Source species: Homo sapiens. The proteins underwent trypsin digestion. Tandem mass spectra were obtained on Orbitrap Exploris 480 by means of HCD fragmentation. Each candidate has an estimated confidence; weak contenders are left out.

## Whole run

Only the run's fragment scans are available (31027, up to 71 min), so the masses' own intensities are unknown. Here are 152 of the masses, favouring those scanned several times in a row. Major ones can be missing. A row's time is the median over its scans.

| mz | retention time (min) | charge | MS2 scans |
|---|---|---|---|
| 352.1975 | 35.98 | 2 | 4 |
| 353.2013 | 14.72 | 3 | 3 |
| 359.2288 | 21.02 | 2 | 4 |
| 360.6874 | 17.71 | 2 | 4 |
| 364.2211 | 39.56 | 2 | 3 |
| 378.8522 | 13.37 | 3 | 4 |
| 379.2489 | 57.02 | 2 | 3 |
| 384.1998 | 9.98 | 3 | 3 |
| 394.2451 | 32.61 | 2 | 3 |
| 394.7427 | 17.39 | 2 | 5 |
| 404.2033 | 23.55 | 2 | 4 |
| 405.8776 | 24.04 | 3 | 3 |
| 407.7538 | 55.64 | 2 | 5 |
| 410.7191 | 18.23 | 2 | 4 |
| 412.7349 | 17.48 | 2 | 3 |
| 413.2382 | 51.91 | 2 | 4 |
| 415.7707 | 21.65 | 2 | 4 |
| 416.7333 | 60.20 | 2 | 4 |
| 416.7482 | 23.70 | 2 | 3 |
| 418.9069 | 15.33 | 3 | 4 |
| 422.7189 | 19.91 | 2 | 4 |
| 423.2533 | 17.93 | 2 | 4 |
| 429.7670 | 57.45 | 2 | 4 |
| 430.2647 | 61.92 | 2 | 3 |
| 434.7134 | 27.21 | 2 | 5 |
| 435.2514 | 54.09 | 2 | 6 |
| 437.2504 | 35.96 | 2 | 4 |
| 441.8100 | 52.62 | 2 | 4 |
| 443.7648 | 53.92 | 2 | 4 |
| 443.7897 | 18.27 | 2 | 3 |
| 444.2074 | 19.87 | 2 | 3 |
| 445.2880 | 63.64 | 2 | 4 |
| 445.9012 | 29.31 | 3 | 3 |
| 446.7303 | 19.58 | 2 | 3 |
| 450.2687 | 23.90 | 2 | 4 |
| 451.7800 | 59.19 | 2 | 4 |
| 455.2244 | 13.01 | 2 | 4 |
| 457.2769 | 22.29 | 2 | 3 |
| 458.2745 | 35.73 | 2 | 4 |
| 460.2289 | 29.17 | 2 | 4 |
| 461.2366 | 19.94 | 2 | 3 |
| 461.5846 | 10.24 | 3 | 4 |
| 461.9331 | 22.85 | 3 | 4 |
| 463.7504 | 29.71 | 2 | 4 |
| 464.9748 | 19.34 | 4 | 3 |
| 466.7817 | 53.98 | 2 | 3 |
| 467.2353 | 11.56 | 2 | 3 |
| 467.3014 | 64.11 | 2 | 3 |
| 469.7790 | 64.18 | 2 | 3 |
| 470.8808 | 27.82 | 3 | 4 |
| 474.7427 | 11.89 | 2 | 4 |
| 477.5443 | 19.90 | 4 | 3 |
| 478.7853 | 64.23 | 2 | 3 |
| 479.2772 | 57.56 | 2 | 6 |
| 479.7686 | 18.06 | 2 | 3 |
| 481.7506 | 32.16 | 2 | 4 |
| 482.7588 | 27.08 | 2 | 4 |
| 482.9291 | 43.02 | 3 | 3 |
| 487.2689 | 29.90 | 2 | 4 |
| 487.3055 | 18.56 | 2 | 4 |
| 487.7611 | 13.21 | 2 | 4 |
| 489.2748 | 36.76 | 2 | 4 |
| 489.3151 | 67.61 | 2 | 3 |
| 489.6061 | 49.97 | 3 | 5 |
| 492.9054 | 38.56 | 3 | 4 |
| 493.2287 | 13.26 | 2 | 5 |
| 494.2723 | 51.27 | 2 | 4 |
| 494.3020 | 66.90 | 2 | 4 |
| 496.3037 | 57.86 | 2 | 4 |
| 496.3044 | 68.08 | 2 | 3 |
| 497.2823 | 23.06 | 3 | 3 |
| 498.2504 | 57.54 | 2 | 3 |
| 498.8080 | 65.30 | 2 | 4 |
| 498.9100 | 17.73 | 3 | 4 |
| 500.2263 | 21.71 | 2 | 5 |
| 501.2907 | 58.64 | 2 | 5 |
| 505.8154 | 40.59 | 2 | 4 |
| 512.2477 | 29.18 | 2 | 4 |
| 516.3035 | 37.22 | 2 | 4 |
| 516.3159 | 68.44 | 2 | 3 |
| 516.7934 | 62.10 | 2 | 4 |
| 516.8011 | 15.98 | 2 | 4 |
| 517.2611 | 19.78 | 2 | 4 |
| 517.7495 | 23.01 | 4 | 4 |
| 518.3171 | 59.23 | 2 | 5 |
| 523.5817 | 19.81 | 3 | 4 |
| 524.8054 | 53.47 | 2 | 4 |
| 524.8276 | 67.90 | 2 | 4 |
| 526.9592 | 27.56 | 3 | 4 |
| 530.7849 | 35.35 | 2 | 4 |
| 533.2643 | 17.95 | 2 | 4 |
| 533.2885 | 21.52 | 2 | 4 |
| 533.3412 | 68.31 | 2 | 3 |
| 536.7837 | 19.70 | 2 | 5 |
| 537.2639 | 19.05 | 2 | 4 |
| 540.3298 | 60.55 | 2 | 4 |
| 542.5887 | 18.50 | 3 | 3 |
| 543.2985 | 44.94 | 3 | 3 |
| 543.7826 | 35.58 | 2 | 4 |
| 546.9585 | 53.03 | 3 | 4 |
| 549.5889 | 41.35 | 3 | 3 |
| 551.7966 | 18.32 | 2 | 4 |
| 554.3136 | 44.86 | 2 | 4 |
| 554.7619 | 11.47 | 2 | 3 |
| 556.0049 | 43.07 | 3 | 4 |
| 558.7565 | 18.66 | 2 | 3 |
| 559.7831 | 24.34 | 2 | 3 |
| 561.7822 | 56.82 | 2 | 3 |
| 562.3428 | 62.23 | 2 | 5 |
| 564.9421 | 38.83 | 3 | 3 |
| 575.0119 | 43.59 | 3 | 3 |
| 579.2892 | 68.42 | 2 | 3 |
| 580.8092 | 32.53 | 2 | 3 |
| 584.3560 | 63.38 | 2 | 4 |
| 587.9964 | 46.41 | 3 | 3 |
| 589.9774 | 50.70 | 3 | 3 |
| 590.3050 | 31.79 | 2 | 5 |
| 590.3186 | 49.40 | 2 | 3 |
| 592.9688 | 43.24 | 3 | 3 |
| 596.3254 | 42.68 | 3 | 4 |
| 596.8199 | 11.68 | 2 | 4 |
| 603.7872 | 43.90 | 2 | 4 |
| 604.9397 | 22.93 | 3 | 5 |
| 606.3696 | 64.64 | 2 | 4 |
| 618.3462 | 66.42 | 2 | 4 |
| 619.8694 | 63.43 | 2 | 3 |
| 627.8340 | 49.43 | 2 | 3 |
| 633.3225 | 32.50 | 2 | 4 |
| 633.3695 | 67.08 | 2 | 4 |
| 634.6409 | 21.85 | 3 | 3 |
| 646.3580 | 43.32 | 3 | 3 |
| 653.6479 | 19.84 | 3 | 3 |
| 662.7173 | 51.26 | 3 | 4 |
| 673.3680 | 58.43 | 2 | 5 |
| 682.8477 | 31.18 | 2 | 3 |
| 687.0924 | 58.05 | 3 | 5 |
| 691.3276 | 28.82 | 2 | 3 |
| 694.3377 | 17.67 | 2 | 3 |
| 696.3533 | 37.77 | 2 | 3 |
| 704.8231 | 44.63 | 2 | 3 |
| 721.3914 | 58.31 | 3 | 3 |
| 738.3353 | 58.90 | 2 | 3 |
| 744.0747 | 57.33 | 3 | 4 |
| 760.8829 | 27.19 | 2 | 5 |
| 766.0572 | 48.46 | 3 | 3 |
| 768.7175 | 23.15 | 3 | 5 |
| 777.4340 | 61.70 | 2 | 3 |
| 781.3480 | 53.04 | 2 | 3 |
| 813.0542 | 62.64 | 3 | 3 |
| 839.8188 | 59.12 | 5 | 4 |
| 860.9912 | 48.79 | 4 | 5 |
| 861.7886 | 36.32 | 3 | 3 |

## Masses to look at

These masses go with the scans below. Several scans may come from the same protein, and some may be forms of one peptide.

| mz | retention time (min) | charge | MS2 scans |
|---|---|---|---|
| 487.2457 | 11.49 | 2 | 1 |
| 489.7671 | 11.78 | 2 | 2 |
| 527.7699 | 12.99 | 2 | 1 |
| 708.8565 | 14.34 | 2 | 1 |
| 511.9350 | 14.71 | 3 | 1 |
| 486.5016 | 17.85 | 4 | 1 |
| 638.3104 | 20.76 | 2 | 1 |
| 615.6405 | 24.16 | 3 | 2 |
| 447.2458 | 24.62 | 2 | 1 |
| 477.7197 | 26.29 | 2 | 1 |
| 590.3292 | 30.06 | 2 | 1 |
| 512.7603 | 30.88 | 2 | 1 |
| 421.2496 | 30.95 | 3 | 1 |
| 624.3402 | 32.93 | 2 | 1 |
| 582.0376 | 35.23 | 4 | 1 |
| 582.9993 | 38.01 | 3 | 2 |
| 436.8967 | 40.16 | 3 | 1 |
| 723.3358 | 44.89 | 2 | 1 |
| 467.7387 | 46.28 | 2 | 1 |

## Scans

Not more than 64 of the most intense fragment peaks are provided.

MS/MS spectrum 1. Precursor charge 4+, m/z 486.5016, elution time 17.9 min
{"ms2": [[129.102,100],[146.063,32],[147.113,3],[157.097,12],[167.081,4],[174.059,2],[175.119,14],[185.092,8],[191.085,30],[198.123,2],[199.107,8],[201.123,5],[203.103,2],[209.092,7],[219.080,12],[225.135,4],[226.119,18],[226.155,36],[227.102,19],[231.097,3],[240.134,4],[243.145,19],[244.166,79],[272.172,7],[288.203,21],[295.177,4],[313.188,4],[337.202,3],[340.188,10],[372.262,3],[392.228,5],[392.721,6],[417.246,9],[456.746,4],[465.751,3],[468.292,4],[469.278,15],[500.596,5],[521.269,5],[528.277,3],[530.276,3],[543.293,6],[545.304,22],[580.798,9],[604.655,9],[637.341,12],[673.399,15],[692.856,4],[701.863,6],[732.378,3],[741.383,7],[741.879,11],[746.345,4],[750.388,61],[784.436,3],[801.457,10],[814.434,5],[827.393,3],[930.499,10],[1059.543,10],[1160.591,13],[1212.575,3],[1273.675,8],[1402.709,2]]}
Best candidate: MSPKPELTEEQKQEIR
Match confidence: 0.99
Protein: Centrin-2 (CETN2, P41208)
Explained peaks:
750.388: y12^2
226.155: int(PK)
191.085: a2
545.304: y4
288.203: y2
227.102: int(PE)
673.399: y5
175.119: y1
1160.591: y9
157.097: int(SP-CO)
219.080: b2
637.341: y10^2
741.879: y12-NH3^2
930.499: y7
1059.543: y8
801.457: y6
340.188: int(PEL)
580.798: y9^2
604.655: y15^3
417.246: y3
1273.675: y10
199.107: int(PE-CO)
185.092: int(SP)
209.092: int(PE-H2O)
741.383: y12-H2O^2
701.863: y11^2
392.721: y6-NH3^2
543.293: y13^3
814.434: y13^2
392.228: y6-H2O^2
521.269: y8-H2O^2
500.596: y12^3
167.081: int(SP-H2O)
313.188: int(SPK)
225.135: y5^3
456.746: y7-H2O^2
295.177: int(SPK-H2O)
692.856: y11-H2O^2
530.276: y8^2
231.097: int(TE)
337.202: y5^2
528.277: y4-NH3
784.436: y6-NH3
465.751: y7^2
203.103: int(TE-CO)
1402.709: y11

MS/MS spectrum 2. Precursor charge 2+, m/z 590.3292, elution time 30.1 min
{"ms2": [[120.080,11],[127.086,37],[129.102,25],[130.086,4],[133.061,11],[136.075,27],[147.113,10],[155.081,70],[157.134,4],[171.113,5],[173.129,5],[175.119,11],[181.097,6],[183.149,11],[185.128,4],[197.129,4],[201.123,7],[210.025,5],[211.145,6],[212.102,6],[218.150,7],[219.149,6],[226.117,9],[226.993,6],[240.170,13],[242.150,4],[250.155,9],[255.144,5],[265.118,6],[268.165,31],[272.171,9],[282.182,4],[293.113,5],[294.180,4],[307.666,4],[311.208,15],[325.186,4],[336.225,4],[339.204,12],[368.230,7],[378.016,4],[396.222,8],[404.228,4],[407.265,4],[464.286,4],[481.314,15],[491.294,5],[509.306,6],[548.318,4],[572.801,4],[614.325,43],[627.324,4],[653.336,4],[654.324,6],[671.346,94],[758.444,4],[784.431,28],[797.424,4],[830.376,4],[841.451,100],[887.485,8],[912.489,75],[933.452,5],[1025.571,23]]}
Best candidate: GPLAGLGPGSTPR
Match confidence: 0.99
Protein: Nuclear pore complex protein Nup133 (NUP133, Q8WUM0)
Explained peaks:
841.451: y9
671.346: y7
912.489: y10
155.081: b2
614.325: y6
127.086: a2
268.165: b3
784.431: y8
1025.571: y11
311.208: a4
481.314: a6
240.170: a3
339.204: b4
175.119: y1
183.149: int(PL-CO)
272.171: y2
250.155: b3-H2O
396.222: b5
368.230: a5
212.102: int(GPG)
509.306: b6
654.324: y7-NH3
211.145: int(PL)
491.294: b6-H2O
255.144: y2-NH3
171.113: int(GL)
325.186: int(GLGP)
653.336: y7-H2O
307.666: y6^2
185.128: int(LA)
548.318: b7-H2O
282.182: int(PLA)
242.150: int(LAG)
157.134: int(LA-CO)

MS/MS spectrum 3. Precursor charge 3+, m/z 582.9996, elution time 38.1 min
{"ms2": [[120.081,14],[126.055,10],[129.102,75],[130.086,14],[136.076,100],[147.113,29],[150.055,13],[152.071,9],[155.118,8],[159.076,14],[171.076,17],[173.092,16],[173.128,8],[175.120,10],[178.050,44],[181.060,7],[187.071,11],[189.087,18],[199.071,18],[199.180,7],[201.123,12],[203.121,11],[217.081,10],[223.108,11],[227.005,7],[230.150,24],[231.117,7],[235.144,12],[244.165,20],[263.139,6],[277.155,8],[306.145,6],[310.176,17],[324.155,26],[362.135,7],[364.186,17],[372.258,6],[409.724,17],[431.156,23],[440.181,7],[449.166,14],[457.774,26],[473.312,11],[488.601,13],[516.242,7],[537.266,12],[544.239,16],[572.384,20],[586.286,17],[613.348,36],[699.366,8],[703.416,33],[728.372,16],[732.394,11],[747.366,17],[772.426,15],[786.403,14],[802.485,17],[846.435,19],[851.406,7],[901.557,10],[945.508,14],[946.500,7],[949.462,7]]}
Best candidate: IDEKNFVVVMVTKPK
Match confidence: 0.99
Protein: UV excision repair protein RAD23 homolog B (RAD23B, P54727)
Explained peaks:
129.102: y1-H2O
703.416: y6
147.113: y1
244.165: y2
846.435: b7
747.366: b6
802.485: y7
130.086: y1-NH3
120.081: immonium F
945.508: b8
201.123: a2
473.312: y4
901.557: y8
372.258: y3

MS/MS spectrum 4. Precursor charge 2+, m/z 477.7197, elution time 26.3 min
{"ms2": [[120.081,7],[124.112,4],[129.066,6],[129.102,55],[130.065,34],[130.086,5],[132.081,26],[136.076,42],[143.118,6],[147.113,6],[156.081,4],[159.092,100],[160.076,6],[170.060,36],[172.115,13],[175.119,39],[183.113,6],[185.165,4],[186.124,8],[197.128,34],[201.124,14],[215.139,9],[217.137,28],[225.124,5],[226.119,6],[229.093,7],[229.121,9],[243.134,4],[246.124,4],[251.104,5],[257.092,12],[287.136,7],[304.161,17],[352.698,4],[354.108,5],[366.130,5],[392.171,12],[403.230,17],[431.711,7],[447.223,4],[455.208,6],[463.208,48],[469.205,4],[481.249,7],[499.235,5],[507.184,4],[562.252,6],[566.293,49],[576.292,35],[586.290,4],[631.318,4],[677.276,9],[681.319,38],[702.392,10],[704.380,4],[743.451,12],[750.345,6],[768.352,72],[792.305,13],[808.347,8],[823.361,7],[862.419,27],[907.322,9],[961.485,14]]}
Best candidate: WSDYVER
Match confidence: 0.99
Protein: Paired amphipathic helix protein Sin3a (SIN3A, Q96ST3)
Explained peaks:
159.092: immonium W
768.352: y6
566.293: y4
136.076: immonium Y
175.119: y1
681.319: y5
403.230: y3
304.161: y2
287.136: y2-NH3
750.345: y6-H2O
366.130: int(SDY)
469.205: p-NH3^2
246.124: a2

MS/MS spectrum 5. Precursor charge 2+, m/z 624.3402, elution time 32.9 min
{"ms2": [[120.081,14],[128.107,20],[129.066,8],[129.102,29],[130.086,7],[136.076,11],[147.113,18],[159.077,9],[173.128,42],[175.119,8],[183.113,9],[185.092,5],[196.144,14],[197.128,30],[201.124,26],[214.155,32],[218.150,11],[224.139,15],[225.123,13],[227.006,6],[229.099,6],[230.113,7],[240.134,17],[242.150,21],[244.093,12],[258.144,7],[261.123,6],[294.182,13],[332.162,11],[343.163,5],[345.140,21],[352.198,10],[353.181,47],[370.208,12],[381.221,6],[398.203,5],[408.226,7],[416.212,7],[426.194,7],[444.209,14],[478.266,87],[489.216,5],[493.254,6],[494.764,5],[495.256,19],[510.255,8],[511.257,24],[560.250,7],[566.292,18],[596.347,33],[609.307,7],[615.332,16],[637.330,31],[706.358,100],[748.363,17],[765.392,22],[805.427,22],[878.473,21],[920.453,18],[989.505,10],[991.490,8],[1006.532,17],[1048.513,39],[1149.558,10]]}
Best candidate: QLQLQAASNFK
Match confidence: 0.99
Protein: Casein kinase II subunit beta (CSNK2B, P67870)
Explained peaks:
353.181: b3-NH3
214.155: a2
637.330: y6
129.102: y1-H2O
765.392: y7
242.150: b2
878.473: y8
495.256: y4
147.113: y1
566.292: y5
1006.532: y9
748.363: y7-NH3
615.332: p-H2O^2
224.139: b2-H2O
120.081: immonium F
294.182: y2
225.123: b2-NH3
370.208: b3
352.198: b3-H2O
989.505: y9-NH3
230.113: int(AAS)
408.226: y3
130.086: y1-NH3
494.764: y9-H2O^2

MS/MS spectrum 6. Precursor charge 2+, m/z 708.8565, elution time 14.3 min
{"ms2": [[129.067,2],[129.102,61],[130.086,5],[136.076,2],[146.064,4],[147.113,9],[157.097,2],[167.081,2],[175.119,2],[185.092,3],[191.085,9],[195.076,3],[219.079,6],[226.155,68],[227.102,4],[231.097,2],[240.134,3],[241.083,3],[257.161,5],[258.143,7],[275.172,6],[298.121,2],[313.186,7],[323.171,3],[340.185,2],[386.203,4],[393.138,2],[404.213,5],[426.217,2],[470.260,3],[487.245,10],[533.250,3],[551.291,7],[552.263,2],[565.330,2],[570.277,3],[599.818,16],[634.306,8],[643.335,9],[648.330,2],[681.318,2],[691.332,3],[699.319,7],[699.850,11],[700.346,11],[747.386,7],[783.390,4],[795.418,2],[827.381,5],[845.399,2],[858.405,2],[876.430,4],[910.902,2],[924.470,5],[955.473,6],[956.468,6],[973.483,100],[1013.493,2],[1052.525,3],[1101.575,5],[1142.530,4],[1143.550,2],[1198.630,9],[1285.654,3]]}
Against scan 1, this peptide measures about 526.28 Da lighter. Shared peaks include scan 1's b2. Shifted by that mass: that scan's y6 to 275.172 (y2 here), y7 to 404.213 (y3 here), y9 to 634.306 (y5 here), y10 to 747.386 (y6 here), y11 to 876.430 (y7 here).
Best candidate: MSPKPELTEEQK
Match confidence: 0.99
Protein: Centrin-2 (CETN2, P41208)
Explained peaks:
973.483: y8
226.155: int(PK)
129.102: y1-H2O
599.818: y10^2
700.346: p-NH3^2
699.850: p-H2O^2
487.245: y8^2
147.113: y1
643.335: y11^2
1198.630: y10
191.085: a2
634.306: y5
747.386: y6
313.186: int(SPK)
551.291: y9^2
699.319: int(PELTEE)
258.143: y2-NH3
275.172: y2
219.079: b2
955.473: y8-H2O
1101.575: y9
130.086: y1-NH3
257.161: y2-H2O
404.213: y3
1142.530: b10
386.203: y3-H2O
876.430: y7
227.102: int(PE)
533.250: y4
185.092: int(SP)
570.277: int(PELTE)
1285.654: y11
167.081: int(SP-H2O)
1013.493: b9
340.185: int(PEL)
565.330: int(PKPEL)
157.097: int(SP-CO)
298.121: b3-H2O
231.097: int(TE)
426.217: b4-H2O

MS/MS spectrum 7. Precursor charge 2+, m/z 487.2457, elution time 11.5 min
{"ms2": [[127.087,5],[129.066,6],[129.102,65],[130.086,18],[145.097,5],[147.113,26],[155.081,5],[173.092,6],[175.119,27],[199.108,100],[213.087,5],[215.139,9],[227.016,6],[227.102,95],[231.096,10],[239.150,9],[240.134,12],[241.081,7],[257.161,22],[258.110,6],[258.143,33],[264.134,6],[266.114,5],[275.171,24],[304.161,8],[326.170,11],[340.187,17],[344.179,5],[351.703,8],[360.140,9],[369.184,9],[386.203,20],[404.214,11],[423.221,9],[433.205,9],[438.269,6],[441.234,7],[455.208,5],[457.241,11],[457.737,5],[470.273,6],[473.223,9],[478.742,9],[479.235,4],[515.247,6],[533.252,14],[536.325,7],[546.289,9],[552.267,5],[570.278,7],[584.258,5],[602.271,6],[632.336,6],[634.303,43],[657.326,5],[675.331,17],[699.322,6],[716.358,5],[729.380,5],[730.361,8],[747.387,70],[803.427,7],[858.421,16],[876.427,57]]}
Against scan 6, this peptide measures about 443.22 Da lighter. Shared peaks include scan 6's y1, y2, y3, y4, y5, y6 and y7. Shifted by that mass: scan 6's b9 to 570.278 (b5 here), b10 to 699.322 (b6 here).
Best candidate: PELTEEQK
Match confidence: 0.99
Protein: Centrin-2 (CETN2, P41208)
Explained peaks:
199.108: a2
227.102: b2
747.387: y6
129.102: y1-H2O
876.427: y7
634.303: y5
258.143: y2-NH3
147.113: y1
275.171: y2
257.161: y2-H2O
386.203: y3-H2O
130.086: y1-NH3
340.187: b3
858.421: y7-H2O
533.252: y4
404.214: y3
326.170: int(ELT-H2O)
231.096: int(TE)
360.140: int(TEE)
473.223: int(ELTE)
215.139: int(LT)
423.221: b4-H2O
730.361: y6-NH3
570.278: b5
441.234: b4
258.110: int(EQ)
699.322: b6
515.247: y4-H2O
729.380: y6-H2O
552.267: b5-H2O
344.179: int(ELT)
213.087: int(TE-H2O)

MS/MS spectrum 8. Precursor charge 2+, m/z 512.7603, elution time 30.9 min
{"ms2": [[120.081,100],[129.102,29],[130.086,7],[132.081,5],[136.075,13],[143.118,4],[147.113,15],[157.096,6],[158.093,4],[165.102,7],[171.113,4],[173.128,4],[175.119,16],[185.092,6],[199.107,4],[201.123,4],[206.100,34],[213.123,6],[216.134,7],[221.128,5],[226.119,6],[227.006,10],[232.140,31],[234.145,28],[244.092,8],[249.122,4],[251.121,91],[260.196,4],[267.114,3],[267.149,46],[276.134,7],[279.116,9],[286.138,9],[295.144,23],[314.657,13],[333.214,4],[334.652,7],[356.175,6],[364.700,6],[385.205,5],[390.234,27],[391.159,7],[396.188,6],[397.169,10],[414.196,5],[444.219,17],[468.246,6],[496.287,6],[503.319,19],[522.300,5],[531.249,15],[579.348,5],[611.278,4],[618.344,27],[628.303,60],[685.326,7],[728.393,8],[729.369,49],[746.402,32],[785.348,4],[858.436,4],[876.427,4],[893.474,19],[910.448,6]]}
Best candidate: MFQDIGVSK
Match confidence: 0.99
Protein: Cullin-1 (CUL1, Q13616)
Explained peaks:
120.081: immonium F
251.121: a2
746.402: y7
129.102: y1-H2O
234.145: y2
618.344: y6
390.234: y4
893.474: y8
503.319: y5
147.113: y1
279.116: b2
286.138: int(DIG)
244.092: int(QD)
728.393: y7-H2O
130.086: y1-NH3
216.134: y2-H2O
276.134: int(FQ)
391.159: int(FQD)
364.700: y7-H2O^2
157.096: int(GV)
385.205: int(DIGV)
414.196: int(QDIG)
143.118: int(IG-CO)
171.113: int(IG)
333.214: y3

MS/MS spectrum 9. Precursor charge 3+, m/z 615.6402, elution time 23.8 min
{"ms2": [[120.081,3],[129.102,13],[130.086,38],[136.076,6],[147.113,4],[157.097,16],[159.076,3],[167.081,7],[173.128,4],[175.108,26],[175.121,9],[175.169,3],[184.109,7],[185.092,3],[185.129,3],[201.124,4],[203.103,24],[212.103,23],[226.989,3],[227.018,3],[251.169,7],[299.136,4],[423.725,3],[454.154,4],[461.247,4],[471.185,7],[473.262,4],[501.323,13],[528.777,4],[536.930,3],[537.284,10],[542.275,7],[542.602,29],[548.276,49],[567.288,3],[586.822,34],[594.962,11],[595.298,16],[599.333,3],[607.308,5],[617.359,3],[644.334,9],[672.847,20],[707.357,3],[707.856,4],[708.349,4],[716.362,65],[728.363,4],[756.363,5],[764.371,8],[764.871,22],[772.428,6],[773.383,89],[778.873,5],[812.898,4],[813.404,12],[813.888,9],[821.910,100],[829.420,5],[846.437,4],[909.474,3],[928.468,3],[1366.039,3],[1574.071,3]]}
Best candidate: TTPNSGDVQVTEDAVRR
Match confidence: 0.99
Protein: General transcription factor IIF subunit 1 (GTF2F1, P35269)
Explained peaks:
821.910: y15^2
773.383: y14^2
716.362: y13^2
548.276: y15^3
586.822: y10^2
175.108: a2
203.103: b2
212.103: int(PN)
764.871: y14-NH3^2
672.847: y12^2
501.323: y4
813.404: y15-NH3^2
537.284: y9^2
644.334: y11^2
175.121: y1
764.371: y14-H2O^2
251.169: y4^2
471.185: int(PNSGD)
184.109: int(PN-CO)
829.420: y7-NH3
707.856: y13-NH3^2
299.136: int(PNS)
173.128: int(VT-CO)
201.124: int(VT)
728.363: y6-NH3
846.437: y7
528.777: y9-NH3^2
473.262: y8^2
812.898: y15-H2O^2
423.725: y7^2
599.333: y5-NH3
185.092: b2-H2O
707.357: y13-H2O^2

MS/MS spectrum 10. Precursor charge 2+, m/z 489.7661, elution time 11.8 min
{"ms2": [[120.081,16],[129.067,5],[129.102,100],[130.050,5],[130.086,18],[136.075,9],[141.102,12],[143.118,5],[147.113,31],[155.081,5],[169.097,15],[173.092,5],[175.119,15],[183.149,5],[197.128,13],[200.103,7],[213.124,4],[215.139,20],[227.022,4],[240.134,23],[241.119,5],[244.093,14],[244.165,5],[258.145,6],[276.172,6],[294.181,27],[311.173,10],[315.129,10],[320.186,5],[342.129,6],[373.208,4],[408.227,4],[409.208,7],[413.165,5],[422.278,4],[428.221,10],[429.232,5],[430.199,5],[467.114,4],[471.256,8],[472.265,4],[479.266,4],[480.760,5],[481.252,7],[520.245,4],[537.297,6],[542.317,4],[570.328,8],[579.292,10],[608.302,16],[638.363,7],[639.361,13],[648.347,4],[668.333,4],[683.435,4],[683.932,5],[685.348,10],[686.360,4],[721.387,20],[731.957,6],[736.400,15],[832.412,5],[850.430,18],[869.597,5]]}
Best candidate: EKLQADFK
Match confidence: 0.55
Alternative assignments: EKALENFK (0.40)
Different peptides fit this precursor.
Protein: Tyrosine--tRNA ligase, cytoplasmic (YARS1, P54577), if the peptide is right
Explained peaks (top candidate):
129.102: y1-H2O
147.113: y1
294.181: y2
240.134: b2-H2O
721.387: y6
130.086: y1-NH3
120.081: immonium F
608.302: y5
315.129: int(QAD)
685.348: b6
570.328: b5
481.252: p-NH3^2
409.208: y3
258.145: b2
276.172: y2-H2O
832.412: b7
480.760: p-H2O^2
241.119: b2-NH3
668.333: b6-NH3

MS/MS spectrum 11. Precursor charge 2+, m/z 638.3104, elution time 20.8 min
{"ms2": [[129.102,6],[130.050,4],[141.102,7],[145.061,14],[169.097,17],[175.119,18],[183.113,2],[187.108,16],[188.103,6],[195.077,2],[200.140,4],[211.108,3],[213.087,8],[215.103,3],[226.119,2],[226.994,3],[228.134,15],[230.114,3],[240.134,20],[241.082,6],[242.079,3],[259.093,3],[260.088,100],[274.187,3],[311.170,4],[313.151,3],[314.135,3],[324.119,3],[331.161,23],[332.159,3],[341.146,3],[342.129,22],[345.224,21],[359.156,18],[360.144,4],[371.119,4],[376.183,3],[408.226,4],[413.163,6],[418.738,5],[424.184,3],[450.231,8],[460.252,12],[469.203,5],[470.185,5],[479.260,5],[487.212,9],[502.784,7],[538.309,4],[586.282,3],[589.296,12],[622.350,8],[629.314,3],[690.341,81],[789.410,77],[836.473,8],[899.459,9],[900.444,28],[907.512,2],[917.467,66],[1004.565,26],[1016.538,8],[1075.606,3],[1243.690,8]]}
Best candidate: SGDVQVTEDAVR
Match confidence: 0.99
Protein: General transcription factor IIF subunit 1 (GTF2F1, P35269)
Explained peaks:
260.088: b3
690.341: y6
789.410: y7
917.467: y8
900.444: y8-NH3
331.161: a4
345.224: y3
175.119: y1
359.156: b4
187.108: int(DV-CO)
228.134: int(VQ)
145.061: b2
589.296: y5
460.252: y4
487.212: b5
899.459: y8-H2O
450.231: y8-H2O^2
1016.538: y9
470.185: b5-NH3
469.203: b5-H2O
200.140: int(VQ-CO)
215.103: int(DV)
586.282: b6
341.146: b4-H2O
274.187: y2
242.079: b3-H2O

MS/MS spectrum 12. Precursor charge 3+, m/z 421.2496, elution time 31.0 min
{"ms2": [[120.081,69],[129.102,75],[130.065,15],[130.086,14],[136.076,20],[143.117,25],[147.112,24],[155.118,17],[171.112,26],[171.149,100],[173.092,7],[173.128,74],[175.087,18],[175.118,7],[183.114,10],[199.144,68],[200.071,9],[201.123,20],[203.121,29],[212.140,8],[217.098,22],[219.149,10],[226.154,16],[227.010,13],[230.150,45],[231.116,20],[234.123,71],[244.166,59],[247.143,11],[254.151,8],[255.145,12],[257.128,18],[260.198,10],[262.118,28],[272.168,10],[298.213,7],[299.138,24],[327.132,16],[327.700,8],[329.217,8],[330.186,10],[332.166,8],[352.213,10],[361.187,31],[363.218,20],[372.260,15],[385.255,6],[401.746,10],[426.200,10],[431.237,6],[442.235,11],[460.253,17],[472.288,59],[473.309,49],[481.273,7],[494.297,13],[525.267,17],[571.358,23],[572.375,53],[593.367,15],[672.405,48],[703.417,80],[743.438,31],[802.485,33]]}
Against scan 3, this peptide measures about 485.25 Da lighter. Recurring here: scan 3's y1, y2, y3, y4, y6 and y7. Shifted by that mass: that scan's b6 to 262.118 (b2 here), b7 to 361.187 (b3 here), b8 to 460.253 (b4 here).
Best candidate: NFVVVMVTKPK
Match confidence: 0.99
Protein: UV excision repair protein RAD23 homolog B (RAD23B, P54727)
Explained peaks:
703.417: y6
129.102: y1-H2O
234.123: a2
120.081: immonium F
244.166: y2
572.375: y5
473.309: y4
802.485: y7
361.187: b3
262.118: b2
147.112: y1
460.253: b4
226.154: y2-H2O
372.260: y3
130.086: y1-NH3
330.186: int(VVM)
401.746: y7^2
352.213: y6^2
329.217: int(VTK)
332.166: int(MVT)
298.213: int(VVV)
Probable second peptide in the scan: VATVSLPR (2+, m/z 421.76): b2 171.112, y1 175.118, y3 385.255, y4 472.288, y5 571.358, y6 672.405, y7 743.438

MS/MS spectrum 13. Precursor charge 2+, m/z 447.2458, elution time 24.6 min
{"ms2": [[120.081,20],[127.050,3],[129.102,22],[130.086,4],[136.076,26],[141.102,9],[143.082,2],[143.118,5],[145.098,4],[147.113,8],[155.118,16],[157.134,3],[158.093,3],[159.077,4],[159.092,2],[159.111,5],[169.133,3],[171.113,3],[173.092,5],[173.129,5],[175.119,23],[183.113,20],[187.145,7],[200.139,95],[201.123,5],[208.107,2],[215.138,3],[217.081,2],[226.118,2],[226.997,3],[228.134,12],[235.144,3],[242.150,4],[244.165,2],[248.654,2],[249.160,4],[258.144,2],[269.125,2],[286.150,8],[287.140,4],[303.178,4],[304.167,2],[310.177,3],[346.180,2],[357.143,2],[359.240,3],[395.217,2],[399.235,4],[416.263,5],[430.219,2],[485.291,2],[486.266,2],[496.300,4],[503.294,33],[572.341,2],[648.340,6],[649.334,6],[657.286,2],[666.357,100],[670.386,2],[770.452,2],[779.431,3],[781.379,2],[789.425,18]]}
Best candidate: NIYSLQR
Match confidence: 0.99
Protein: Pre-mRNA-splicing factor CWC25 homolog (CWC25, Q9NXE8)
Explained peaks:
666.357: y5
200.139: a2
503.294: y4
136.076: immonium Y
175.119: y1
183.113: int(SL-H2O)
228.134: b2
286.150: y2-NH3
649.334: y5-NH3
173.129: int(SL-CO)
416.263: y3
201.123: int(SL)
303.178: y2
242.150: int(LQ)
399.235: y3-NH3
158.093: y1-NH3
486.266: y4-NH3

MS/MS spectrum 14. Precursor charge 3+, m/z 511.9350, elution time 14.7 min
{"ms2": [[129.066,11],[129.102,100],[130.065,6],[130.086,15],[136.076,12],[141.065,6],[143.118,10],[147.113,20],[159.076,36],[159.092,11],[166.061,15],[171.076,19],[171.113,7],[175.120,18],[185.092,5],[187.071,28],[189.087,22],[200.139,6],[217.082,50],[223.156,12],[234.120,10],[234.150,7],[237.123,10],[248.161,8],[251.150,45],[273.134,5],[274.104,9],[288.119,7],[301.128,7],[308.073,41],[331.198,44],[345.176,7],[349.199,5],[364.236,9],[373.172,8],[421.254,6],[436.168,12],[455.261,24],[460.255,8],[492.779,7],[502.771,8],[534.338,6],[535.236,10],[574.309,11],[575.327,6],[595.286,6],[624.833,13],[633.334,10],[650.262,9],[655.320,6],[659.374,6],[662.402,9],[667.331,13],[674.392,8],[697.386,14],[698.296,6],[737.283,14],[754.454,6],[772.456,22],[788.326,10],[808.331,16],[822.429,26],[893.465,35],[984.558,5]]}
Best candidate: no peptide assigned
Part of the spectrum fits: KAC[Carbamidomethyl]QIFVR (2+, m/z 511.28): y1 175.120, b2 200.139, y3 421.254, y4 534.338, y5 662.402, y6 822.429, y7 893.465

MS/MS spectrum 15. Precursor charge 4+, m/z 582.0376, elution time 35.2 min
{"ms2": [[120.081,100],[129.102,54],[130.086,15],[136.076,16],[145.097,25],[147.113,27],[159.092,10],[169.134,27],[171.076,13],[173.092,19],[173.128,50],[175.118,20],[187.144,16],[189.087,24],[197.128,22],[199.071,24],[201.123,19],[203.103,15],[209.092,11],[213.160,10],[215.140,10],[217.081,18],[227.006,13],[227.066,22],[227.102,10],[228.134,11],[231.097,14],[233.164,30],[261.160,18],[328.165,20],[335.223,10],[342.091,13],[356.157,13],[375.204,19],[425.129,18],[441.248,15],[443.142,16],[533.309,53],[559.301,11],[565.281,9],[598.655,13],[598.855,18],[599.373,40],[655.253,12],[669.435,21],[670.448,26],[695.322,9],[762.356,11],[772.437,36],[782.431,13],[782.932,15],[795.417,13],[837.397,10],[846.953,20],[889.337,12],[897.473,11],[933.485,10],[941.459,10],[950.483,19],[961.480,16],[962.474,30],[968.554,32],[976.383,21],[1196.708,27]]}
Best candidate: EDDTATEETHPVSWKPEIIK
Match confidence: 0.90
Protein: Pleiotropic regulator 1 (PLRG1, O43660)
Explained peaks:
129.102: y1-H2O
599.373: y5
1196.708: y10
147.113: y1
227.066: b2-H2O
846.953: y14^2
217.081: a2
598.855: y10^2
443.142: b4-H2O
187.144: y3^2
130.086: y1-NH3
782.932: y13^2 M+1
782.431: y13^2
342.091: b3-H2O
598.655: y15^3
897.473: y15^2
159.092: immonium W

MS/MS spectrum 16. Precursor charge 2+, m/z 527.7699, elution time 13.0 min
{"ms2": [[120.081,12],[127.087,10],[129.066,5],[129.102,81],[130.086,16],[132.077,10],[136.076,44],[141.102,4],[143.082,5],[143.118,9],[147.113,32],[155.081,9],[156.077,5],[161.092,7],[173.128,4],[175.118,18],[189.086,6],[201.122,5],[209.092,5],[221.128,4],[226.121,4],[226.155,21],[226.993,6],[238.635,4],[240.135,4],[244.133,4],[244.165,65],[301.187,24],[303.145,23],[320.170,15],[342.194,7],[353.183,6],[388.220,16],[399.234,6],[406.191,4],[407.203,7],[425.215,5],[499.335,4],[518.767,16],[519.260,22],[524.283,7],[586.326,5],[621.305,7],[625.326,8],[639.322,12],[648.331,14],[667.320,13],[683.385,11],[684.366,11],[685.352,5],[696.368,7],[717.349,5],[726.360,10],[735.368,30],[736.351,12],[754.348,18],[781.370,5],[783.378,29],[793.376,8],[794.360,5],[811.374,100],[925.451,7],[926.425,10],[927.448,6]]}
Best candidate: YRSPYSGPK
Match confidence: 0.99
Protein: RNA-binding protein 39 (RBM39, Q14498)
Explained peaks:
811.374: b7
129.102: y1-H2O
244.165: y2
136.076: immonium Y
147.113: y1
735.368: y7
783.378: a7
301.187: y3
303.145: b2-NH3
519.260: p-NH3^2
226.155: y2-H2O
754.348: b6
388.220: y4
518.767: p-H2O^2
130.086: y1-NH3
320.170: b2
648.331: y6
667.320: b5
639.322: a5
726.360: a6
127.087: int(GP-CO)
155.081: int(GP)
407.203: b3
717.349: y7-H2O
406.191: b7^2

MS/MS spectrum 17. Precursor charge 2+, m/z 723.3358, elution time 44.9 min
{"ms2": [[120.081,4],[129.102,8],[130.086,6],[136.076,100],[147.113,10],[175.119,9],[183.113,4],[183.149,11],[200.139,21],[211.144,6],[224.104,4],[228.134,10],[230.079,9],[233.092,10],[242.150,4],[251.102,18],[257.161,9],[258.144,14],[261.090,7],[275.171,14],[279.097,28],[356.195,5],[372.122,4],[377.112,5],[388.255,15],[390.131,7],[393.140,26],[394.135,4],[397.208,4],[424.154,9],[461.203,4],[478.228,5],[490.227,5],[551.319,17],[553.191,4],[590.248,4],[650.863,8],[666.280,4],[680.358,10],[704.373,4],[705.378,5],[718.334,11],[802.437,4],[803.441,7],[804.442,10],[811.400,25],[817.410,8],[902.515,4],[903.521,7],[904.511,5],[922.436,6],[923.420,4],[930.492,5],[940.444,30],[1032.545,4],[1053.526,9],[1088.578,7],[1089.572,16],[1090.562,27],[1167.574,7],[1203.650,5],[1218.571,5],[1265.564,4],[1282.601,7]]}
Best candidate: YDNLEMEYLQK
Match confidence: 0.99
Protein: Nuclear pore complex protein Nup133 (NUP133, Q8WUM0)
Explained peaks:
136.076: immonium Y
940.444: y7
279.097: b2
393.140: b3
811.400: y6
200.139: int(NL-CO)
251.102: a2
551.319: y4
388.255: y3
258.144: y2-NH3
275.171: y2
228.134: int(NL)
680.358: y5
147.113: y1
1053.526: y8
230.079: int(DN)
424.154: int(MEY)
257.161: y2-H2O
129.102: y1-H2O
1167.574: y9
1282.601: y10
261.090: b2-H2O
390.131: int(EME)
922.436: y7-H2O
130.086: y1-NH3
242.150: int(LQ)
1265.564: y10-NH3
923.420: y7-NH3
372.122: int(EME-H2O)

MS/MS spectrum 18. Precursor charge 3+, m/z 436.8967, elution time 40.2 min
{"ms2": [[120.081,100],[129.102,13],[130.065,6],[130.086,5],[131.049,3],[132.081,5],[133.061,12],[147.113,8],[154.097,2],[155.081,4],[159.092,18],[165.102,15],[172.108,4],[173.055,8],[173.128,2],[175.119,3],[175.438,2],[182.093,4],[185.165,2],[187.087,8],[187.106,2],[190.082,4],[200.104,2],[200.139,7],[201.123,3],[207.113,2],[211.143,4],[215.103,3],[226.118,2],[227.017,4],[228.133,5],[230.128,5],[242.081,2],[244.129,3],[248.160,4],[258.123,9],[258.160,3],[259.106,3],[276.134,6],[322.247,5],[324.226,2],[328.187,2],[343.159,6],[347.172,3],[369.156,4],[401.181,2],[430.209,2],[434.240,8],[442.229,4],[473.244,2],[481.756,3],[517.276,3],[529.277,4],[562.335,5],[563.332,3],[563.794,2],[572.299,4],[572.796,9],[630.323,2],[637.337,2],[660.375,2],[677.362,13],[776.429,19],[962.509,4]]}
Best candidate: FQAWVDKWTK
Match confidence: 0.99
Protein: Paired amphipathic helix protein Sin3a (SIN3A, Q96ST3)
Explained peaks:
120.081: immonium F
776.429: y6
159.092: immonium W
677.362: y5
129.102: y1-H2O
572.796: y9-NH3^2
258.123: b2-H2O
434.240: y3
147.113: y1
276.134: b2
130.086: y1-NH3
562.335: y4
529.277: int(WVDK)
248.160: y2
962.509: y7
172.108: int(QA-CO)
572.299: y9-H2O^2
347.172: b3
244.129: int(DK)
517.276: y8^2
215.103: int(VD)
481.756: y7^2
259.106: b2-NH3
473.244: y7-NH3^2
187.106: int(VD-CO)
401.181: int(WVD)
430.209: int(DKW)
200.104: int(QA)

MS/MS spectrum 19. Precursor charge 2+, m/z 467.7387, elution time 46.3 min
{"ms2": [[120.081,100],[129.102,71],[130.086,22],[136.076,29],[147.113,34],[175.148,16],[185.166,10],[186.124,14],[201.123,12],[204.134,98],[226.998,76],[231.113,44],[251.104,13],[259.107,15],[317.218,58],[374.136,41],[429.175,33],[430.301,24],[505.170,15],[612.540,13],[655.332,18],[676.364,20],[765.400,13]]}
Best candidate: [Glu->pyro-Glu]-EFDMILGK
Match confidence: 0.75
Protein: Nuclear pore complex protein Nup93 (NUP93, Q8N1F7), if the peptide is right
Explained peaks:
120.081: immonium F
204.134: y2
129.102: y1-H2O
317.218: y3
231.113: a2
374.136: b3
147.113: y1
430.301: y4
130.086: y1-NH3
676.364: y6
505.170: b4
259.107: b2
186.124: y2-H2O

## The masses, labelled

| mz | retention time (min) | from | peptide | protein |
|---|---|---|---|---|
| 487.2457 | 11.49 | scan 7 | PELTEEQK | CETN2 |
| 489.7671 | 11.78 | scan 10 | EKLQADFK (uncertain) | YARS1, if the peptide is right |
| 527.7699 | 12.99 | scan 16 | YRSPYSGPK | RBM39 |
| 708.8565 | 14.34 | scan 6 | MSPKPELTEEQK | CETN2 |
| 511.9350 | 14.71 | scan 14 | not assigned | - |
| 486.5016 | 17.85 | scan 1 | MSPKPELTEEQKQEIR | CETN2 |
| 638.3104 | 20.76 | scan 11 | SGDVQVTEDAVR | GTF2F1 |
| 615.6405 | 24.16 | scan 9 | TTPNSGDVQVTEDAVRR | GTF2F1 |
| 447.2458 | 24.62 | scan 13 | NIYSLQR | CWC25 |
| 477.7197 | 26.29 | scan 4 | WSDYVER | SIN3A |
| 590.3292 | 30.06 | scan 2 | GPLAGLGPGSTPR | NUP133 |
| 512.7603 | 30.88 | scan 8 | MFQDIGVSK | CUL1 |
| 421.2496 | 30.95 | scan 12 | NFVVVMVTKPK | RAD23B |
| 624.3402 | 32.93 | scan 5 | QLQLQAASNFK | CSNK2B |
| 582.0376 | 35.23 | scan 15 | EDDTATEETHPVSWKPEIIK | PLRG1 |
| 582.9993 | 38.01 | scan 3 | IDEKNFVVVMVTKPK | RAD23B |
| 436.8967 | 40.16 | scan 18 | FQAWVDKWTK | SIN3A |
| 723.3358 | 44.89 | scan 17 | YDNLEMEYLQK | NUP133 |
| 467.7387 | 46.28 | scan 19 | [Glu->pyro-Glu]-EFDMILGK (uncertain) | NUP93, if the peptide is right |

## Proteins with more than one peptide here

- Scans 1, 6 and 7: 3 peptides of Centrin-2 (CETN2, P41208). These scans cover residues 19-34 of its 172 residues.
- Scans 2 and 17: 2 peptides of Nuclear pore complex protein Nup133 (NUP133, Q8WUM0). These scans cover residues 18-30 and 832-842 of its 1156 residues.
- Scans 3 and 12: 2 peptides of UV excision repair protein RAD23 homolog B (RAD23B, P54727). These scans cover residues 64-78 of its 409 residues.
- Scans 4 and 18: 2 peptides of Paired amphipathic helix protein Sin3a (SIN3A, Q96ST3). These scans cover residues 1098-1104 and 1210-1219 of its 1273 residues.
- Scans 9 and 11: 2 peptides of General transcription factor IIF subunit 1 (GTF2F1, P35269). These scans cover residues 445-461 of its 517 residues.